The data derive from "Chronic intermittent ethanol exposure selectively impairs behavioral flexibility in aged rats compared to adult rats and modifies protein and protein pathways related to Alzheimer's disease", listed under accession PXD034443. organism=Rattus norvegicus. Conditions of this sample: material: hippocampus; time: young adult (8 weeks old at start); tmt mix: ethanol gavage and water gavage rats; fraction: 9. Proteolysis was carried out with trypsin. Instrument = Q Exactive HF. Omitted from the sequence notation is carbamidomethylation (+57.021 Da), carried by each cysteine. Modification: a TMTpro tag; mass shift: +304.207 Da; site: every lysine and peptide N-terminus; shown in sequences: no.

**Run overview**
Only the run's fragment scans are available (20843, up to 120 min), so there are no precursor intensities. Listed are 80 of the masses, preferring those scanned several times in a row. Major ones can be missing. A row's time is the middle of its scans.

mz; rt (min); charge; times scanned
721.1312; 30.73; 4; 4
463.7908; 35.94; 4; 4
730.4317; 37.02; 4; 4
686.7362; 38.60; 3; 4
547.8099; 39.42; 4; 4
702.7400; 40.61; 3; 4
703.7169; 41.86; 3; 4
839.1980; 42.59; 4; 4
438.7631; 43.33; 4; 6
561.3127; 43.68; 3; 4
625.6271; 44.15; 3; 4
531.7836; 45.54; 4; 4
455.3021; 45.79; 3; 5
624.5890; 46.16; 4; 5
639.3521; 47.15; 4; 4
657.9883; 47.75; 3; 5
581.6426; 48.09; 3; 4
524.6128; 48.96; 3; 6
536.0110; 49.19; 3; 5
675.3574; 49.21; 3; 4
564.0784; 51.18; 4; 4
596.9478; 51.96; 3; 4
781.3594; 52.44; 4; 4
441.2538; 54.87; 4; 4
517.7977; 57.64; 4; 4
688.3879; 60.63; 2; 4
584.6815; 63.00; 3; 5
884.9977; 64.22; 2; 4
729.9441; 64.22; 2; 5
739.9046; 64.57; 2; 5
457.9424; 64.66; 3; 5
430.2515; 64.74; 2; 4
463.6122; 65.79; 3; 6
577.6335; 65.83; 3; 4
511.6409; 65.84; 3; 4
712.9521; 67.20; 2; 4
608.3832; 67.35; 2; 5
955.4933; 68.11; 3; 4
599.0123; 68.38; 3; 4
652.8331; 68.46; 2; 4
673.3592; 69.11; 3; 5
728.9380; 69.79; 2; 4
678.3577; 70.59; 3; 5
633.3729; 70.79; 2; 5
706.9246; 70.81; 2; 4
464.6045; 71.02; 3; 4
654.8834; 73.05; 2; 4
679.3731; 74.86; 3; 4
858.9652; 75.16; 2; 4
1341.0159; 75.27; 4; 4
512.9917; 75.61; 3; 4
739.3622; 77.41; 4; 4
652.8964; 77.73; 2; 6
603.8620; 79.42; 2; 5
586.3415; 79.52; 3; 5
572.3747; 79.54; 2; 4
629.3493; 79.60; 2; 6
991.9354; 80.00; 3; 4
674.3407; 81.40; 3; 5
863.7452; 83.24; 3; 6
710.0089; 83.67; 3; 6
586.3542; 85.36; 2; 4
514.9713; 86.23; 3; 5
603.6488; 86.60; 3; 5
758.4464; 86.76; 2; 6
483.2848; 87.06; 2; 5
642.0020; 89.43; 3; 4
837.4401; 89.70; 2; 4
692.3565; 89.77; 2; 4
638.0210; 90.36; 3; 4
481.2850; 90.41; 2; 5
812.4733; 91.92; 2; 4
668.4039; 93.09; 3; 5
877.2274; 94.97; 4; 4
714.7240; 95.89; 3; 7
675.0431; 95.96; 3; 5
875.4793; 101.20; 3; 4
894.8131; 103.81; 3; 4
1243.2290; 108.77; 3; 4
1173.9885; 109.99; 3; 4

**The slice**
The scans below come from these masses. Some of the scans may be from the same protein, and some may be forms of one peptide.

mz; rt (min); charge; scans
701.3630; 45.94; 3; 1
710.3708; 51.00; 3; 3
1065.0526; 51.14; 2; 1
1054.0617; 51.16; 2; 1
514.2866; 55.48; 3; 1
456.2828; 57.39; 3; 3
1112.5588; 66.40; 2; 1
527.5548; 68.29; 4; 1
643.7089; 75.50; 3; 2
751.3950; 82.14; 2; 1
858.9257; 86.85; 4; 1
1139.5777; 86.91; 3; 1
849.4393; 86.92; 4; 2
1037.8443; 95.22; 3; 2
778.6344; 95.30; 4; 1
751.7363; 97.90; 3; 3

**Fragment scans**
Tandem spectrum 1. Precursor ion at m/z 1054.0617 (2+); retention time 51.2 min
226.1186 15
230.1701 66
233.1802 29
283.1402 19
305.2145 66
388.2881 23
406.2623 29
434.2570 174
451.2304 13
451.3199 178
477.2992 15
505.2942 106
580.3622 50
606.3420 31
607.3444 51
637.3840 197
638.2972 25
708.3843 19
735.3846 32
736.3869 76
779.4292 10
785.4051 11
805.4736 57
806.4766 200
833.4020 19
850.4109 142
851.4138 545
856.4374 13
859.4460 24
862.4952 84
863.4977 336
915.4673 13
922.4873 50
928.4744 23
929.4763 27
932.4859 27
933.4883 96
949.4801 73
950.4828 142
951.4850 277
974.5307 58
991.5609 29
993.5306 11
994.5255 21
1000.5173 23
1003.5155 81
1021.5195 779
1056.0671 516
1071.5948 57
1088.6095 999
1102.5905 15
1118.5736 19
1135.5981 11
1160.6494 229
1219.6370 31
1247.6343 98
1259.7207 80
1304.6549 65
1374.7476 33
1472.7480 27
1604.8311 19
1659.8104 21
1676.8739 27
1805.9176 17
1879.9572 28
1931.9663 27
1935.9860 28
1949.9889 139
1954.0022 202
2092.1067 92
ID: EATEDVAPQGPAGEK
Probability correct: 99%
Marked peaks: 451.32 = y1 +K; 580.36 = y2 +E; 637.38 = y3 +G; 805.47 = y5 +PA; 862.50 = y6 +G; 434.26 = b1 +E; 505.29 = b2 +A; 606.34 = b3 +T; 735.38 = b4 +E; 850.41 = b5 +D; 949.48 = b6 +V; 406.26 = a1; 477.30 = a2; 305.21 = intact tag

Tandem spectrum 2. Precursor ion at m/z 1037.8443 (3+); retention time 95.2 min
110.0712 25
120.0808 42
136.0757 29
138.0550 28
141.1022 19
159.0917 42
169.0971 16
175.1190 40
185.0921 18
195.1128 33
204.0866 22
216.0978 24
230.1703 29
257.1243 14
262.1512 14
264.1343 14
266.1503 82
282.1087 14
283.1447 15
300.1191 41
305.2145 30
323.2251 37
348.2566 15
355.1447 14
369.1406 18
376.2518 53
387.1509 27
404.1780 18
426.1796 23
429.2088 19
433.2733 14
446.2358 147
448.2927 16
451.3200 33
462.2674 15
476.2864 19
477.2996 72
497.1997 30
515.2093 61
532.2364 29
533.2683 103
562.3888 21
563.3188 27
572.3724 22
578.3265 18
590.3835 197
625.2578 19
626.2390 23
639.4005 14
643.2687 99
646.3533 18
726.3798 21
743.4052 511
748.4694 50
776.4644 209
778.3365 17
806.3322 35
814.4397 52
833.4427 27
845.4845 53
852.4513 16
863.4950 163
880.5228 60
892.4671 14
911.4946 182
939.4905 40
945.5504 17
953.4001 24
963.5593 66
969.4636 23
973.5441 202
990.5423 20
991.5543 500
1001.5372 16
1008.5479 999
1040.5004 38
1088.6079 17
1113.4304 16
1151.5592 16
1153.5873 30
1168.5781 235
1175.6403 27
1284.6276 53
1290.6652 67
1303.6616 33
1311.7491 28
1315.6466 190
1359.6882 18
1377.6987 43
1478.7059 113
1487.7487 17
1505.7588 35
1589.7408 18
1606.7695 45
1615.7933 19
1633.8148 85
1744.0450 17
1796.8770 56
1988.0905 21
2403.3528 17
ID: ATLWSQPSDSQQYFCPPAPLSPSSR
Probability correct: 99%
Marked peaks: 175.12 = y1 +R; 262.15 = y2 +S; 446.24 = y4 +PS; 533.27 = y5 +S; 646.35 = y6 +L; 743.41 = y7 +P; 814.44 = y8 +A; 911.49 = y9 +P; 1008.55 = y10 +P; 1168.58 = y11 +C; 1315.65 = y12 +F; 1478.71 = y13 +Y; 1606.77 = y14 +Q; 376.25 = b1 +A; 477.30 = b2 +T; 590.38 = b3 +L; 776.46 = b4 +W; 863.50 = b5 +S; 991.55 = b6 +Q; 1088.61 = b7 +P; 1175.64 = b8 +S; 1290.67 = b9 +D; 1377.70 = b10 +S; 1505.76 = b11 +Q; 1633.81 = b12 +Q; 1796.88 = b13 +Y; 429.21 = y4-NH3; 726.38 = y7-NH3; 990.54 = y10-H2O; 1151.56 = y11-NH3; 1589.74 = y14-NH3; 572.37 = b3-H2O; 845.48 = b5-H2O; 973.54 = b6-H2O; 1359.69 = b10-H2O; 1487.75 = b11-H2O; 1615.79 = b12-H2O; 348.26 = a1; 562.39 = a3; 748.47 = a4; 963.56 = a6; 141.10 = int PA-CO; 169.10 = int PA; 185.09 = int PS; 195.11 = int PP; 216.10 = int SQ; 257.12 = int QQ; 266.15 = int PPA; 282.11 = int PSD-H2O; 300.12 = int PSD; 355.14 = int CPP; 387.15 = int PSDS; 426.18 = int CPPA; 476.29 = int PPAPL; 515.21 = int PSDSQ; 563.32 = int PPAPLS; 643.27 = int PSDSQQ; 120.08 = imm F; 136.08 = imm Y; 159.09 = imm W; 305.21 = intact tag

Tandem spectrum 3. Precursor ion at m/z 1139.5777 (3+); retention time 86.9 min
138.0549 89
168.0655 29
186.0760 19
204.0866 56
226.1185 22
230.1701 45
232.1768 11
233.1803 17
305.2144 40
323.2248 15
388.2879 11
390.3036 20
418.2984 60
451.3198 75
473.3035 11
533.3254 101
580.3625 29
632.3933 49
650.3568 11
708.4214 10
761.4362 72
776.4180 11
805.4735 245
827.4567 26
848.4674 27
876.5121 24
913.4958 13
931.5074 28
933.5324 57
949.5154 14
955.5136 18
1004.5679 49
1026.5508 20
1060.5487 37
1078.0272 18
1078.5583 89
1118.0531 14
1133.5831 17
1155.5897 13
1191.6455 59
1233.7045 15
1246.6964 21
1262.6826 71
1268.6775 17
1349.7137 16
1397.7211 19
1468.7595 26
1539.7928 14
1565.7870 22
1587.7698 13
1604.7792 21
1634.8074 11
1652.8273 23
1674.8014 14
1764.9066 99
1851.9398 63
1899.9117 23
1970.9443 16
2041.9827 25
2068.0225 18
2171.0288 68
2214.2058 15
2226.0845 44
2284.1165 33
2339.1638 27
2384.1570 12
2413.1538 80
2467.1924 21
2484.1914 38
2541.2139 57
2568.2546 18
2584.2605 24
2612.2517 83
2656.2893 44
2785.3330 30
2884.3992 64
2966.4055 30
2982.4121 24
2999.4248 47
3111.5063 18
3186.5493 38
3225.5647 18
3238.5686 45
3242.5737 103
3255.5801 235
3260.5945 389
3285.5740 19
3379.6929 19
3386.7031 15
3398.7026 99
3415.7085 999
ID: IDVESTELASSESPQAAELEAGAPQEK with a sodium ion in place of a proton (+21.982 Da) (unlocalised)
Probability correct: 90%
Marked peaks: 451.32 = y1 +K; 580.36 = y2 +E; 708.42 = y3 +Q; 805.47 = y4 +P; 876.51 = y5 +A; 933.53 = y6 +G; 1004.57 = y7 +A; 1155.59 = y8 +E[Cation:Na]; 1268.68 = y9 +L; 1397.72 = y10 +E; 1468.76 = y11 +A; 1539.79 = y12 +A; 1764.91 = y14 +PQ; 1851.94 = y15 +S; 2068.02 = y17 +SE; 1078.03 = y18²⁺ +S; 2226.08 = y19 +A; 2339.16 = y20 +L; 2656.29 = y23 +STE; 2785.33 = y24 +E; 2884.40 = y25 +V; 2999.42 = y26 +D; 418.30 = b1 +I; 533.33 = b2 +D; 632.39 = b3 +V; 761.44 = b4 +E; 848.47 = b5 +S; 949.52 = b6 +T; 1078.56 = b7 +E; 1191.65 = b8 +L; 1262.68 = b9 +A; 1349.71 = b10 +S; 1565.79 = b12 +SE; 1652.83 = b13 +S; 2413.15 = b20; 2484.19 = b21 +A; 2541.21 = b22 +G; 2612.25 = b23 +A; 2966.41 = b26 +PQE; 2982.41 = y26-NH3; 931.51 = b6-H2O; 1060.55 = b7-H2O; 1634.81 = b13-H2O; 390.30 = a1; 2584.26 = a23; 1133.58 = precursor-H2O³⁺; 226.12 = int PQ; 305.21 = intact tag

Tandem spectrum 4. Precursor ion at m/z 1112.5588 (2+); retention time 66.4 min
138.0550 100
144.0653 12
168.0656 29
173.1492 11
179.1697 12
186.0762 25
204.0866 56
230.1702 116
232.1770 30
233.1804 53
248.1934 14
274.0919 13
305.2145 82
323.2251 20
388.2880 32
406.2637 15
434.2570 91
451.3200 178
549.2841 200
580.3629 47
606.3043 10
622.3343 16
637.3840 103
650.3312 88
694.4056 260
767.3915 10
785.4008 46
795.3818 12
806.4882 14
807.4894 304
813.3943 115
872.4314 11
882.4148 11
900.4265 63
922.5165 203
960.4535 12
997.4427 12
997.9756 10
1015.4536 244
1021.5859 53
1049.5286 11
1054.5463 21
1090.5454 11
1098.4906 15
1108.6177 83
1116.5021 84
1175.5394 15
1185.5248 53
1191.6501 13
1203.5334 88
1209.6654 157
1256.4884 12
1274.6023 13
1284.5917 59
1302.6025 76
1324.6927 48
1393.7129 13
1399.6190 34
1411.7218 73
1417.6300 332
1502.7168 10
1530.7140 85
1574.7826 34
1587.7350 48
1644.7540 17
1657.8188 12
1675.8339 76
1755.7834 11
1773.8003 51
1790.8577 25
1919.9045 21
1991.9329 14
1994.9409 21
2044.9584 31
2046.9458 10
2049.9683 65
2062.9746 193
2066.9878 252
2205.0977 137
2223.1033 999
ID: EDTYSDTSVDLGGEK
Probability correct: 99%
Marked peaks: 451.32 = y1 +K; 580.36 = y2 +E; 637.38 = y3 +G; 694.41 = y4 +G; 807.49 = y5 +L; 922.52 = y6 +D; 1021.59 = y7 +V; 1108.62 = y8 +S; 1209.67 = y9 +T; 1324.69 = y10 +D; 1411.72 = y11 +S; 1574.78 = y12 +Y; 1675.83 = y13 +T; 1790.86 = y14 +D; 434.26 = b1 +E; 549.28 = b2 +D; 650.33 = b3 +T; 813.39 = b4 +Y; 900.43 = b5 +S; 1015.45 = b6 +D; 1116.50 = b7 +T; 1203.53 = b8 +S; 1302.60 = b9 +V; 1417.63 = b10 +D; 1530.71 = b11 +L; 1587.74 = b12 +G; 1644.75 = b13 +G; 1773.80 = b14 +E; 1191.65 = y9-H2O; 1393.71 = y11-H2O; 1657.82 = y13-H2O; 795.38 = b4-H2O; 882.41 = b5-H2O; 997.44 = b6-H2O; 1098.49 = b7-H2O; 1185.52 = b8-H2O; 1284.59 = b9-H2O; 1399.62 = b10-H2O; 1755.78 = b14-H2O; 406.26 = a1; 622.33 = a3; 785.40 = a4; 872.43 = a5; 1175.54 = a8; 1274.60 = a9; 1502.72 = a11; 305.21 = intact tag

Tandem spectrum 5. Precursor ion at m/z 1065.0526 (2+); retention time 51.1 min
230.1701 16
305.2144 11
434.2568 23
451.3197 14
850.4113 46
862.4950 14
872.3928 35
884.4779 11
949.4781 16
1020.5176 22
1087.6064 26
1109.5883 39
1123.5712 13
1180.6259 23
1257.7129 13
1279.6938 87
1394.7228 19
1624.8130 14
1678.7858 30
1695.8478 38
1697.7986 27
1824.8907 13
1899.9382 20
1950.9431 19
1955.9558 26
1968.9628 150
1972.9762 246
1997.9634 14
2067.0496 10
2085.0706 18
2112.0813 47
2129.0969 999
ID: no confident match

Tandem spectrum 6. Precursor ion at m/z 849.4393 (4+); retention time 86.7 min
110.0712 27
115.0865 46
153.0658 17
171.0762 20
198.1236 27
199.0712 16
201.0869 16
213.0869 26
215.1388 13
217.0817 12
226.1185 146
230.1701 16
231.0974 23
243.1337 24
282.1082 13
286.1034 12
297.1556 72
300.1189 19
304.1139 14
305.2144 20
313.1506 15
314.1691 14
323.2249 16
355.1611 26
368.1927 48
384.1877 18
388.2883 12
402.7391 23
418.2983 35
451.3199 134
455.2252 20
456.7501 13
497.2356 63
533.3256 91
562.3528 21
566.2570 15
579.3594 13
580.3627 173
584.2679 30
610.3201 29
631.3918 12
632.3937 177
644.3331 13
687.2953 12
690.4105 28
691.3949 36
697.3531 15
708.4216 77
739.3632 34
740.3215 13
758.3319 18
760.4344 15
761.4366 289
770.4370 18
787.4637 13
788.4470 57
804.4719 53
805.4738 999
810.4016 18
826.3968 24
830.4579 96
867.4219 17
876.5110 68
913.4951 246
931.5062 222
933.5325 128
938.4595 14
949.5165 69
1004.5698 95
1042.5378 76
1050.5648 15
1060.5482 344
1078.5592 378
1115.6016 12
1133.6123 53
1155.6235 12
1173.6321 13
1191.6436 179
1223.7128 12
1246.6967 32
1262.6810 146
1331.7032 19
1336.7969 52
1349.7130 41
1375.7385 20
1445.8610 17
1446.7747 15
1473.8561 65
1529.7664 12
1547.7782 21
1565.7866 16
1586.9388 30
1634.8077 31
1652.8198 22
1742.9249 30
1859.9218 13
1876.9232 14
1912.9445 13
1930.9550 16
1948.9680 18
Relative to scan 3, this peptide measures about 21.98 Da lighter. Recurring here: scan 3's b13, y1, y2, y3, y4, y5, y6 and y7. Shifted by that mass: scan 3's y8 to 1133.61, y9 to 1246.70, y10 to 1375.74, y11 to 1446.77, y14 to 1742.92.
ID: IDVESTELASSESPQAAELEAGAPQEK
Probability correct: 99%
Marked peaks: 451.32 = y1 +K; 580.36 = y2 +E; 708.42 = y3 +Q; 805.47 = y4 +P; 876.51 = y5 +A; 933.53 = y6 +G; 1004.57 = y7 +A; 1133.61 = y8 +E; 1246.70 = y9 +L; 1375.74 = y10 +E; 1446.77 = y11 +A; 1742.92 = y14 +PQA; 418.30 = b1 +I; 533.33 = b2 +D; 632.39 = b3 +V; 761.44 = b4 +E; 949.52 = b6 +ST; 1078.56 = b7 +E; 1191.64 = b8 +L; 1262.68 = b9 +A; 1349.71 = b10 +S; 1565.79 = b12 +SE; 1652.82 = b13 +S; 1948.97 = b16 +PQA; 562.35 = y2-H2O; 690.41 = y3-H2O; 691.39 = y3-NH3; 787.46 = y4-H2O; 788.45 = y4-NH3; 1115.60 = y8-H2O; 830.46 = b5-H2O; 931.51 = b6-H2O; 1060.55 = b7-H2O; 1173.63 = b8-H2O; 1331.70 = b10-H2O; 1547.78 = b12-H2O; 1634.81 = b13-H2O; 1859.92 = b15-H2O; 1930.96 = b16-H2O; 1050.56 = a7; 198.12 = int PQ-CO; 199.07 = int ES-H2O; 201.09 = int AE; 213.09 = int TE-H2O; 215.14 = int EL-CO; 217.08 = int ES; 226.12 = int PQ; 231.10 = int TE; 243.13 = int EL; 286.10 = int SSE-H2O; 297.16 = int PQA; 304.11 = int SSE; 313.15 = int SPQ; 314.17 = int ELA; 355.16 = int PQE; 368.19 = int PQAA; 384.19 = int SPQA; 497.24 = int PQAAE; 610.32 = int PQAAEL; 305.21 = intact tag

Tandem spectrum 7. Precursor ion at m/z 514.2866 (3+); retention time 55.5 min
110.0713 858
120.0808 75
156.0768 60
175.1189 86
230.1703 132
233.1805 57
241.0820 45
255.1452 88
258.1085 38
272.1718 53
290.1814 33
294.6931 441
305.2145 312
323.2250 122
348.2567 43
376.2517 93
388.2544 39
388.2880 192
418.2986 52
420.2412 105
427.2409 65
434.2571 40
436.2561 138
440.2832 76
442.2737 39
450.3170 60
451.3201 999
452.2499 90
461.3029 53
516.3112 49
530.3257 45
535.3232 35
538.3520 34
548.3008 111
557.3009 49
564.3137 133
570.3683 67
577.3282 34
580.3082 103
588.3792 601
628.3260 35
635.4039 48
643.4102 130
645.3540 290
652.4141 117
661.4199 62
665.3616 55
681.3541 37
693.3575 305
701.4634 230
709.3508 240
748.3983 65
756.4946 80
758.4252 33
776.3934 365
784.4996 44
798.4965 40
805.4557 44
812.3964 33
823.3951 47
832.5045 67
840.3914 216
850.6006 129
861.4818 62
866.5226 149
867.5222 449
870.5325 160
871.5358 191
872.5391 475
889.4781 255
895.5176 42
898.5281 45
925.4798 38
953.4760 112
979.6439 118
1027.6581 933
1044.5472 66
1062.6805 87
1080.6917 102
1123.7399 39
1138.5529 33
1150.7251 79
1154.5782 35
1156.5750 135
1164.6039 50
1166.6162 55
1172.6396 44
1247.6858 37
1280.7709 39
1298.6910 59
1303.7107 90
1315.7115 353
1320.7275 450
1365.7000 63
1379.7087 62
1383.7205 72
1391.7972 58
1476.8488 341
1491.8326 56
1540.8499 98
ID: M[Oxidation]QEMLHK
Probability correct: 70%
Other candidates: MQEM[Oxidation]LHK (prob. 25%)
The site of the modification is ambiguous.
Marked peaks (best match): 451.32 = y1 +K; 588.38 = y2 +H; 294.69 = y2²⁺; 701.46 = y3 +L; 832.50 = y4 +M; 452.25 = b1 +M[Oxidation]; 580.31 = b2 +Q; 709.35 = b3 +E; 840.39 = b4 +M; 953.48 = b5 +L; 570.37 = y2-H2O; 516.31 = b2-CH4SO; 645.35 = b3-CH4SO; 776.39 = b4-CH4SO; 889.48 = b5-CH4SO; 681.35 = a3; 812.40 = a4; 925.48 = a5; 1540.85 = precursor; 110.07 = imm H; 305.21 = intact tag

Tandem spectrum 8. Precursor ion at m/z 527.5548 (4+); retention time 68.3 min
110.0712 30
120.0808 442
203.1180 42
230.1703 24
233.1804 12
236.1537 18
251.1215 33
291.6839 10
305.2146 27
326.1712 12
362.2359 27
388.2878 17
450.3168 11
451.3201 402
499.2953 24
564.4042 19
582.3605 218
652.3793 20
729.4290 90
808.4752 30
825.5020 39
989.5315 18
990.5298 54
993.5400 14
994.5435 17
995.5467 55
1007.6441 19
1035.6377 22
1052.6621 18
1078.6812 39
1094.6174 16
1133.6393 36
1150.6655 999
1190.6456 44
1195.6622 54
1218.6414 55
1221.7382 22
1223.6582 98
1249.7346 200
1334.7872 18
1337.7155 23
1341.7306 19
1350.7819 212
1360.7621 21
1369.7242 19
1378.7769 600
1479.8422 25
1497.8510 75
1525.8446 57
ID: GHGLRPLDVEFMK
Probability correct: 99%
Marked peaks: 451.32 = y1 +K; 582.36 = y2 +M; 291.68 = y2²⁺; 729.43 = y3 +F; 362.24 = b1 +G; 499.30 = b2 +H; 825.50 = b5 +GLR; 1035.64 = b7 +PL; 1150.67 = b8 +D; 1249.73 = b9 +V; 1378.78 = b10 +E; 1525.84 = b11 +F; 808.48 = b5-NH3; 1133.64 = b8-NH3; 1360.76 = b10-H2O; 1007.64 = a7; 1221.74 = a9; 1350.78 = a10; 1497.85 = a11; 326.17 = int PLD; 110.07 = imm H; 120.08 = imm F; 305.21 = intact tag

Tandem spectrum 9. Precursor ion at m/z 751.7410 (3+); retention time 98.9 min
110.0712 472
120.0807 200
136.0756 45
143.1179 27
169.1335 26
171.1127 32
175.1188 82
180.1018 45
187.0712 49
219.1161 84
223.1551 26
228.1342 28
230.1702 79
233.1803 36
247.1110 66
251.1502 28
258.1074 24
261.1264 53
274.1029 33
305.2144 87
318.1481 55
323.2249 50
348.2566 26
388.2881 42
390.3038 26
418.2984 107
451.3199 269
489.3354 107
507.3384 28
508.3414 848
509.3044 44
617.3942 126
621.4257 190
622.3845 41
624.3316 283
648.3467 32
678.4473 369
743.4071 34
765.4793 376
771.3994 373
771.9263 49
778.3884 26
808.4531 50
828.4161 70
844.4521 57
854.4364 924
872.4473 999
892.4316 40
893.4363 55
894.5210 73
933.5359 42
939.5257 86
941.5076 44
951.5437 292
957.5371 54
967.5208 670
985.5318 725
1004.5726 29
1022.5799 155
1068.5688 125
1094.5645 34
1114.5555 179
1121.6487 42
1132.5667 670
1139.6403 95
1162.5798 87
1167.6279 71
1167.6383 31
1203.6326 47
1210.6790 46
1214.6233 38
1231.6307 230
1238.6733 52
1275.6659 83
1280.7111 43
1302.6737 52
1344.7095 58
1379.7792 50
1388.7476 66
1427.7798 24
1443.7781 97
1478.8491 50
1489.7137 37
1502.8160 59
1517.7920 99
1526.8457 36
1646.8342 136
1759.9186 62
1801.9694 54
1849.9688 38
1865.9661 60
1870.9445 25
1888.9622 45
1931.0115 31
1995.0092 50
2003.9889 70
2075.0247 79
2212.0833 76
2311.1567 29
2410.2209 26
ID: GFDFTLM[Oxidation]VAGESGLGK
Probability correct: 99%
Marked peaks: 451.32 = y1 +K; 508.34 = y2 +G; 621.43 = y3 +L; 678.45 = y4 +G; 765.48 = y5 +S; 894.52 = y6 +E; 951.54 = y7 +G; 1022.58 = y8 +A; 1121.65 = y9 +V; 509.30 = b2 +GF; 624.33 = b3 +D; 771.40 = b4 +F; 872.45 = b5 +T; 985.53 = b6 +L; 1132.57 = b7 +M[Oxidation]; 1231.63 = b8 +V; 1302.67 = b9 +A; 933.54 = y7-H2O; 1004.57 = y8-H2O; 854.44 = b5-H2O; 967.52 = b6-H2O; 1068.57 = b7-CH4SO; 1114.56 = b7-H2O; 1167.64 = b8-CH4SO; 1238.67 = b9-CH4SO; 743.41 = a4; 844.45 = a5; 957.54 = a6; 1203.63 = a8; 143.12 = int VA-CO; 171.11 = int VA; 187.07 = int GE; 219.12 = int M[Oxidation]V-CO; 228.13 = int VAG; 247.11 = int M[Oxidation]V; 258.11 = int AGE; 261.13 = int LM[Oxidation]; 274.10 = int GES; 318.15 = int M[Oxidation]VA; 120.08 = imm F; 305.21 = intact tag

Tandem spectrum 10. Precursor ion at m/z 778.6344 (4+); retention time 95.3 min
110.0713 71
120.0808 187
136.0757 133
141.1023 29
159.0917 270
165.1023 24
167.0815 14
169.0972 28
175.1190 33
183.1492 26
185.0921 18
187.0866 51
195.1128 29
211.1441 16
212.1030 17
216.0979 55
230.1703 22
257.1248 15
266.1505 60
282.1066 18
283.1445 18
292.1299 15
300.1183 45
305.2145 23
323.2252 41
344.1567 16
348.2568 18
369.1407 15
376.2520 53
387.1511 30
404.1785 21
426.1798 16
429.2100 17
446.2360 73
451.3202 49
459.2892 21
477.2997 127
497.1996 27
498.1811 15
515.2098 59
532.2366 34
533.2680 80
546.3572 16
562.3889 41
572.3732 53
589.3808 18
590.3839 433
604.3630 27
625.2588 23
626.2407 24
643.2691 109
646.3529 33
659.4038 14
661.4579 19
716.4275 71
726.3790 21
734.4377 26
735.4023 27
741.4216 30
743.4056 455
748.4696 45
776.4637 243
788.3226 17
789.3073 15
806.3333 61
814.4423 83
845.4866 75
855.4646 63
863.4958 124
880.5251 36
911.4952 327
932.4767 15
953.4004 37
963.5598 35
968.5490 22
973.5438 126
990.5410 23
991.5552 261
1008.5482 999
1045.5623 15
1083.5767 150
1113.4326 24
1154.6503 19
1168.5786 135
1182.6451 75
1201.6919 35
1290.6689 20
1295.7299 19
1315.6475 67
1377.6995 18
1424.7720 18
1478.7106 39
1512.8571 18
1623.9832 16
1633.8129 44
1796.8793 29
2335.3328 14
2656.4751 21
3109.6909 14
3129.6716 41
Same neutral mass as scan 2, at another charge and at about the same time. Shared peaks include that scan's y6, y7, y8, y9, y10, y11, y12 and y13.
ID: ATLWSQPSDSQQYFCPPAPLSPSSR
Probability correct: 99%
Marked peaks: 175.12 = y1 +R; 446.24 = y4 +PSS; 533.27 = y5 +S; 646.35 = y6 +L; 743.41 = y7 +P; 814.44 = y8 +A; 911.50 = y9 +P; 1008.55 = y10 +P; 1168.58 = y11 +C; 1315.65 = y12 +F; 1478.71 = y13 +Y; 376.25 = b1 +A; 477.30 = b2 +T; 590.38 = b3 +L; 776.46 = b4 +W; 863.50 = b5 +S; 991.56 = b6 +Q; 1290.67 = b9 +PSD; 1377.70 = b10 +S; 1633.81 = b12 +QQ; 1796.88 = b13 +Y; 429.21 = y4-NH3; 726.38 = y7-NH3; 990.54 = y10-H2O; 459.29 = b2-H2O; 572.37 = b3-H2O; 845.49 = b5-H2O; 973.54 = b6-H2O; 348.26 = a1; 562.39 = a3; 748.47 = a4; 963.56 = a6; 141.10 = int PA-CO; 167.08 = int PS-H2O; 169.10 = int PA; 183.15 = int PL-CO; 185.09 = int PS; 195.11 = int PP; 211.14 = int PL; 216.10 = int SQ; 257.12 = int QQ; 266.15 = int PPA; 282.11 = int PSD-H2O; 292.13 = int QY; 300.12 = int PSD; 344.16 = int SQQ; 387.15 = int PSDS; 426.18 = int CPPA; 515.21 = int PSDSQ; 643.27 = int PSDSQQ; 120.08 = imm F; 136.08 = imm Y; 159.09 = imm W; 305.21 = intact tag

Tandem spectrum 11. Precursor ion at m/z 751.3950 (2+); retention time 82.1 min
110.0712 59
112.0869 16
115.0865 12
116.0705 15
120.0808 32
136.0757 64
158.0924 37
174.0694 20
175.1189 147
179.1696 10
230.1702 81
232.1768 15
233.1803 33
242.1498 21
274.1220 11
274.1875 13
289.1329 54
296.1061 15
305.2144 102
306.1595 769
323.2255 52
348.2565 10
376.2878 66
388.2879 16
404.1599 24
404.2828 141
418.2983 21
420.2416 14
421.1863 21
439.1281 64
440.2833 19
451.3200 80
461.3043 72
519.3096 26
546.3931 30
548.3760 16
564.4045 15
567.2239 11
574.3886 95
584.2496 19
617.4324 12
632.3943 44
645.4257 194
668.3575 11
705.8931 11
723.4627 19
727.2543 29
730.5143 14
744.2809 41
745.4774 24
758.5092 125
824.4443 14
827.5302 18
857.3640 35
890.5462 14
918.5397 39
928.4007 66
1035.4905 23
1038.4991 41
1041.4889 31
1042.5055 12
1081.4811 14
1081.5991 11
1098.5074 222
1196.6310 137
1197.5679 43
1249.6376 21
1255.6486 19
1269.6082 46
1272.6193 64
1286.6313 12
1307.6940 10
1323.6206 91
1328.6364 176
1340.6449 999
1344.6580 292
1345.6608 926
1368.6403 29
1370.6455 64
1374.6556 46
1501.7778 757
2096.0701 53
ID: VGLAICYDMR
Probability correct: 99%
Marked peaks: 175.12 = y1 +R; 306.16 = y2 +M; 421.19 = y3 +D; 584.25 = y4 +Y; 744.28 = y5 +C; 857.36 = y6 +I; 928.40 = y7 +A; 1041.49 = y8 +L; 1098.51 = y9 +G; 404.28 = b1 +V; 461.30 = b2 +G; 574.39 = b3 +L; 645.43 = b4 +A; 758.51 = b5 +I; 918.54 = b6 +C; 1081.60 = b7 +Y; 1196.63 = b8 +D; 158.09 = y1-NH3; 289.13 = y2-NH3; 404.16 = y3-NH3; 567.22 = y4-NH3; 727.25 = y5-NH3; 1081.48 = y9-NH3; 376.29 = a1; 546.39 = a3; 617.43 = a4; 730.51 = a5; 890.55 = a6; 1501.78 = precursor; 242.15 = int GLA; 439.13 = int CYD; 112.09 = imm R-NH3; 136.08 = imm Y; 305.21 = intact tag

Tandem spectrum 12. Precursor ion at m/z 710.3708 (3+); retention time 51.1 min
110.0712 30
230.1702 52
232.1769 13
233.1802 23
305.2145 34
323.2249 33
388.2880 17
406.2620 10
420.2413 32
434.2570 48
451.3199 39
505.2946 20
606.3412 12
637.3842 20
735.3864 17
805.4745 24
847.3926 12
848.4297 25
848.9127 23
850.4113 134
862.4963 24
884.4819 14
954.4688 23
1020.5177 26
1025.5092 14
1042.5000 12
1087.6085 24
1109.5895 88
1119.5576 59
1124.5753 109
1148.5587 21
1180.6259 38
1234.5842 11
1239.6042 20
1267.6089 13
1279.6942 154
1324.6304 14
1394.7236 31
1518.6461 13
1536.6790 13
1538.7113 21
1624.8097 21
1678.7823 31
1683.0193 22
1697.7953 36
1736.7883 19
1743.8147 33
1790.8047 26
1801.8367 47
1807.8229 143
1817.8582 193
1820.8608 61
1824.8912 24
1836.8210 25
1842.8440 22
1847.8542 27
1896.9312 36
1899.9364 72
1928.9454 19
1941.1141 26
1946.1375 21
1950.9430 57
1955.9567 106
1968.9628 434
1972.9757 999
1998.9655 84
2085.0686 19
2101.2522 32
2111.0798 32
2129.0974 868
ID: unknown

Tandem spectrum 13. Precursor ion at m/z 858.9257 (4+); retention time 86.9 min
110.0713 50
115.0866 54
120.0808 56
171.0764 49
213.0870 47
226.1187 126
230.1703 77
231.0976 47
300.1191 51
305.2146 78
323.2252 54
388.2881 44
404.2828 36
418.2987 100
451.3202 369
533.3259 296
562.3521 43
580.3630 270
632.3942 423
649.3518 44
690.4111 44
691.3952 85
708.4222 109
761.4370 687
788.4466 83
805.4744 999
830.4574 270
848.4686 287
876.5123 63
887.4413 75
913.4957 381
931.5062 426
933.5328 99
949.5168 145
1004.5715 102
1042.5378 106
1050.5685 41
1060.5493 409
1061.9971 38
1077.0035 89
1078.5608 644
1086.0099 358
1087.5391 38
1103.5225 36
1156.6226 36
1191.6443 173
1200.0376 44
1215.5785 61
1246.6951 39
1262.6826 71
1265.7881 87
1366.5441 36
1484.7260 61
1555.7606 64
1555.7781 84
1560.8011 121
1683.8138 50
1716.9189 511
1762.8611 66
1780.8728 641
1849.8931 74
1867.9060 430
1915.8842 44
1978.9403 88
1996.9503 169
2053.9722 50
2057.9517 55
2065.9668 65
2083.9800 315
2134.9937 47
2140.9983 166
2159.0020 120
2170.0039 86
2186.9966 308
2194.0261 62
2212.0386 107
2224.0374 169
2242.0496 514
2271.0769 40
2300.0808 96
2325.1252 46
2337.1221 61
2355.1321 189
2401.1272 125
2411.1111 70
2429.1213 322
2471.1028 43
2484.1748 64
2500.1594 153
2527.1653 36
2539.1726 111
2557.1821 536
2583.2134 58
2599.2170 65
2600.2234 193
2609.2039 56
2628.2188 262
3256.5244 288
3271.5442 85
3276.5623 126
Relative to scan 6, this peptide measures about 37.95 Da heavier. Shared peaks include that scan's y1, y2, y3, y4, y5, y6, y7 and y9. Moved by the same mass: scan 6's y11 to 1484.73, y14 to 1780.87.
ID: IDVESTELASSESPQAAELEAGAPQEK, carrying a calcium ion in place of two protons (+37.947 Da) at an undetermined site
Probability correct: 90%
Marked peaks: 451.32 = y1 +K; 580.36 = y2 +E; 708.42 = y3 +Q; 805.47 = y4 +P; 876.51 = y5 +A; 933.53 = y6 +G; 1004.57 = y7 +A; 1246.70 = y9 +LE; 1484.73 = y11 +AE[Cation:Ca]; 1555.76 = y12 +A; 1683.81 = y13 +Q; 1780.87 = y14 +P; 1867.91 = y15 +S; 1996.95 = y16 +E; 2083.98 = y17 +S; 1086.01 = y18²⁺ +S; 2242.05 = y19 +A; 2355.13 = y20 +L; 2484.17 = y21 +E; 418.30 = b1 +I; 533.33 = b2 +D; 632.39 = b3 +V; 761.44 = b4 +E; 848.47 = b5 +S; 949.52 = b6 +T; 1078.56 = b7 +E; 1191.64 = b8 +L; 1262.68 = b9 +A; 2187.00 = b18; 2300.08 = b19 +L; 2429.12 = b20 +E; 2500.16 = b21 +A; 2557.18 = b22 +G; 2628.22 = b23 +A; 562.35 = y2-H2O; 690.41 = y3-H2O; 691.40 = y3-NH3; 788.45 = y4-NH3; 1762.86 = y14-H2O; 1849.89 = y15-H2O; 1978.94 = y16-H2O; 2065.97 = y17-H2O; 1077.00 = y18-H2O²⁺; 2224.04 = y19-H2O; 2337.12 = y20-H2O; 830.46 = b5-H2O; 931.51 = b6-H2O; 1060.55 = b7-H2O; 2411.11 = b20-H2O; 2539.17 = b22-H2O; 1050.57 = a7; 2159.00 = a18; 2401.13 = a20; 2600.22 = a23; 213.09 = int TE-H2O; 226.12 = int PQ; 231.10 = int TE; 305.21 = intact tag

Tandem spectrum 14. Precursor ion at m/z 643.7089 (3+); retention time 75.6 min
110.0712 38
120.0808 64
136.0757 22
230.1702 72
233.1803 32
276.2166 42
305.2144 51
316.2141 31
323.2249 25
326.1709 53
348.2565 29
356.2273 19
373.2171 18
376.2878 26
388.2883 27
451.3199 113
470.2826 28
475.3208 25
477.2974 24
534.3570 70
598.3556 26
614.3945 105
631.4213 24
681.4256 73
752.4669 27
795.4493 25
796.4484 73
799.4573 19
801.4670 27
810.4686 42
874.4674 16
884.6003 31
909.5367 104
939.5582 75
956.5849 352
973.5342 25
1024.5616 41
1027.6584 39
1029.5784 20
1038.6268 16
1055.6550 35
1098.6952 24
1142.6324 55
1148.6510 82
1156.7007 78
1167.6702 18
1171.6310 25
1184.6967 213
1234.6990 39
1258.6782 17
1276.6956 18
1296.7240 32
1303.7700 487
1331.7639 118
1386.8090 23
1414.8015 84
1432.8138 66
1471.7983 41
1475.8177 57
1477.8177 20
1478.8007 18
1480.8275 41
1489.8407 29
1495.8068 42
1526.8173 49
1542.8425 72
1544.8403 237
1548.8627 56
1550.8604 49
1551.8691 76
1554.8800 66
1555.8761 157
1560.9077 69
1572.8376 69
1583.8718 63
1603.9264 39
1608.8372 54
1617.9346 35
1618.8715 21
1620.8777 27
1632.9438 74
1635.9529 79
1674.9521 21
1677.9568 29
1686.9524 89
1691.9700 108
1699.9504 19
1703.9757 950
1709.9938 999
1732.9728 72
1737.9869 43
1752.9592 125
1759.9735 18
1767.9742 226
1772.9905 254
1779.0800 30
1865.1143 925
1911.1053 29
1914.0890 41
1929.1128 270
ID: GLRPLDVEFM[Oxidation]K
Probability correct: 99%
Marked peaks: 451.32 = y1 +K; 598.36 = y2 +M[Oxidation]; 373.22 = y3²⁺ +F; 874.47 = y4 +E; 973.53 = y5 +V; 475.32 = b2 +GL; 631.42 = b3 +R; 316.21 = b3²⁺; 956.58 = b6 +PLD; 1055.66 = b7 +V; 1184.70 = b8 +E; 1331.76 = b9 +F; 1478.80 = b10 +M[Oxidation]; 534.36 = y2-CH4SO; 681.43 = y3-CH4SO; 810.47 = y4-CH4SO; 909.54 = y5-CH4SO; 1024.56 = y6-CH4SO; 1234.70 = y8-CH4SO; 1550.86 = y10-NH3; 614.39 = b3-NH3; 356.23 = b4-NH3²⁺; 939.56 = b6-NH3; 470.28 = b6-NH3²⁺; 1038.63 = b7-NH3; 1167.67 = b8-NH3; 1414.80 = b10-CH4SO; 1027.66 = a7; 1156.70 = a8; 1303.77 = a9; 1929.11 = precursor; 120.08 = imm F; 305.21 = intact tag; 1551.87 = y10-NH3+i

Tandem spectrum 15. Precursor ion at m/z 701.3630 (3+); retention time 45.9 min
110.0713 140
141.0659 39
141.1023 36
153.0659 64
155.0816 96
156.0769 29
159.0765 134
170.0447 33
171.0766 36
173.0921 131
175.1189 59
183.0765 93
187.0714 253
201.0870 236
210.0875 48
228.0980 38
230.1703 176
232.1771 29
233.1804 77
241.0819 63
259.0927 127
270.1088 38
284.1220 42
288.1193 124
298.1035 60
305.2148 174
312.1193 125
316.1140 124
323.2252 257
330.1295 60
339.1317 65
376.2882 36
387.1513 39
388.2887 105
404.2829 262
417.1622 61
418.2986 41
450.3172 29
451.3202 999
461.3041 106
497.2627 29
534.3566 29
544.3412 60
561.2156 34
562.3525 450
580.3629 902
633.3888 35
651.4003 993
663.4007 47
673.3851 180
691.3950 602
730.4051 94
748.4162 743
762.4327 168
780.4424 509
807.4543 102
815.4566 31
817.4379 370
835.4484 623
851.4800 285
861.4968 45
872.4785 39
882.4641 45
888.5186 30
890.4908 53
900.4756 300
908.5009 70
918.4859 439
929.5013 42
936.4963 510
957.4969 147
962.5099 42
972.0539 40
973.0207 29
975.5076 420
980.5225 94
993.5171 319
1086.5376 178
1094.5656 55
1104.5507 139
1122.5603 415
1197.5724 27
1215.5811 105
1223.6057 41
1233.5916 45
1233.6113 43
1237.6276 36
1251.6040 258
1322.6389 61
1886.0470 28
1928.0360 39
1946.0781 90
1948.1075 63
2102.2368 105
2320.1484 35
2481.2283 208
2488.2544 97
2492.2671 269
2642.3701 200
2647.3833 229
ID: VGTEGSTGEEAEAEK
Probability correct: 99%
Marked peaks: 451.32 = y1 +K; 580.36 = y2 +E; 651.40 = y3 +A; 780.44 = y4 +E; 851.48 = y5 +A; 980.52 = y6 +E; 404.28 = b1 +V; 461.30 = b2 +G; 562.35 = b3 +T; 691.40 = b4 +E; 748.42 = b5 +G; 835.45 = b6 +S; 936.50 = b7 +T; 993.52 = b8 +G; 1122.56 = b9 +E; 1251.60 = b10 +E; 1322.64 = b11 +A; 633.39 = y3-H2O; 762.43 = y4-H2O; 962.51 = y6-H2O; 544.34 = b3-H2O; 673.39 = b4-H2O; 730.41 = b5-H2O; 817.44 = b6-H2O; 918.49 = b7-H2O; 975.51 = b8-H2O; 1104.55 = b9-H2O; 1233.59 = b10-H2O; 376.29 = a1; 534.36 = a3; 663.40 = a4; 807.45 = a6; 908.50 = a7; 1094.57 = a9; 1223.61 = a10; 141.07 = int GT-H2O; 159.08 = int GT; 173.09 = int EA-CO; 183.08 = int EA-H2O; 187.07 = int EG; 201.09 = int EA; 241.08 = int EE-H2O; 259.09 = int EE; 270.11 = int GTE-H2O; 288.12 = int GTE; 298.10 = int GEE-H2O; 312.12 = int EEA-H2O; 316.11 = int GEE; 330.13 = int EEA; 387.15 = int GEEA; 417.16 = int TGEE; 305.21 = intact tag

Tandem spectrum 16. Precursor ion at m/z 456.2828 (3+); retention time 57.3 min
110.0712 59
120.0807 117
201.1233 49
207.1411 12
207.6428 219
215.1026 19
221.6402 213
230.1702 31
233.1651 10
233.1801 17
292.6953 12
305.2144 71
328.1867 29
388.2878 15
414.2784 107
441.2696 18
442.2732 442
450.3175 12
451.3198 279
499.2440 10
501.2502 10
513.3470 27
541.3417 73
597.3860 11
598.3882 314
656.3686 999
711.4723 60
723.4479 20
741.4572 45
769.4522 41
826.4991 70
ID: GPNPVFK
Probability correct: 30%
Marked peaks: 451.32 = y1 +K; 598.39 = y2 +F; 769.45 = b5; 441.27 = b2-H2O; 741.46 = a5; 120.08 = imm F; 305.21 = intact tag

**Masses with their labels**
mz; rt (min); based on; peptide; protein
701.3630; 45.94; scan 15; VGTEGSTGEEAEAEK; Amph
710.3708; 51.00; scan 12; unlabelled; -
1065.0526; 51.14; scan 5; unlabelled; -
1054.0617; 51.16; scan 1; EATEDVAPQGPAGEK; Amph
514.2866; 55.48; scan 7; M[Oxidation]QEMLHK (site uncertain); Septin4
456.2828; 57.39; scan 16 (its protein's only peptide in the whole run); GPNPVFK (only a guess); Syt16, if the peptide is right (rests on one peptide)
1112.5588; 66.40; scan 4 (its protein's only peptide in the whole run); EDTYSDTSVDLGGEK; Nup133 (rests on one peptide)
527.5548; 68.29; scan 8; GHGLRPLDVEFMK; Septin4
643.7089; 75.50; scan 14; GLRPLDVEFM[Oxidation]K; Septin4
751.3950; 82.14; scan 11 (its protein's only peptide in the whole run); VGLAICYDMR; Nit1 (rests on one peptide)
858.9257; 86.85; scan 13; IDVESTELASSESPQAAELEAGAPQEK with a calcium ion in place of two protons (+37.947 Da) (unlocalised); Amph
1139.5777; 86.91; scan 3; IDVESTELASSESPQAAELEAGAPQEK + a sodium ion in place of a proton (+21.982 Da) (site open); Amph
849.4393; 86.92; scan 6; IDVESTELASSESPQAAELEAGAPQEK; Amph
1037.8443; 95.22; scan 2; ATLWSQPSDSQQYFCPPAPLSPSSR; Septin4
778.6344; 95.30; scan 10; ATLWSQPSDSQQYFCPPAPLSPSSR; Septin4
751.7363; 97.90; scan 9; GFDFTLM[Oxidation]VAGESGLGK; Septin4 (or a close relative)

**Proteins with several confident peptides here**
- Scans 1, 3, 6, 13 and 15: 3 peptides of Amphiphysin (Amph, O08838). These scans cover residues 472-486, 502-528 and 557-571 of its 683 residues.
- Scans 2, 7, 8, 9, 10 and 14: 5 peptides of Septin-4 (Septin4, A0A096MJN4). These scans cover residues 61-85, 123-138, 245-257 and 444-450 of its 459 residues. 1 of the peptides could also come from a close relative.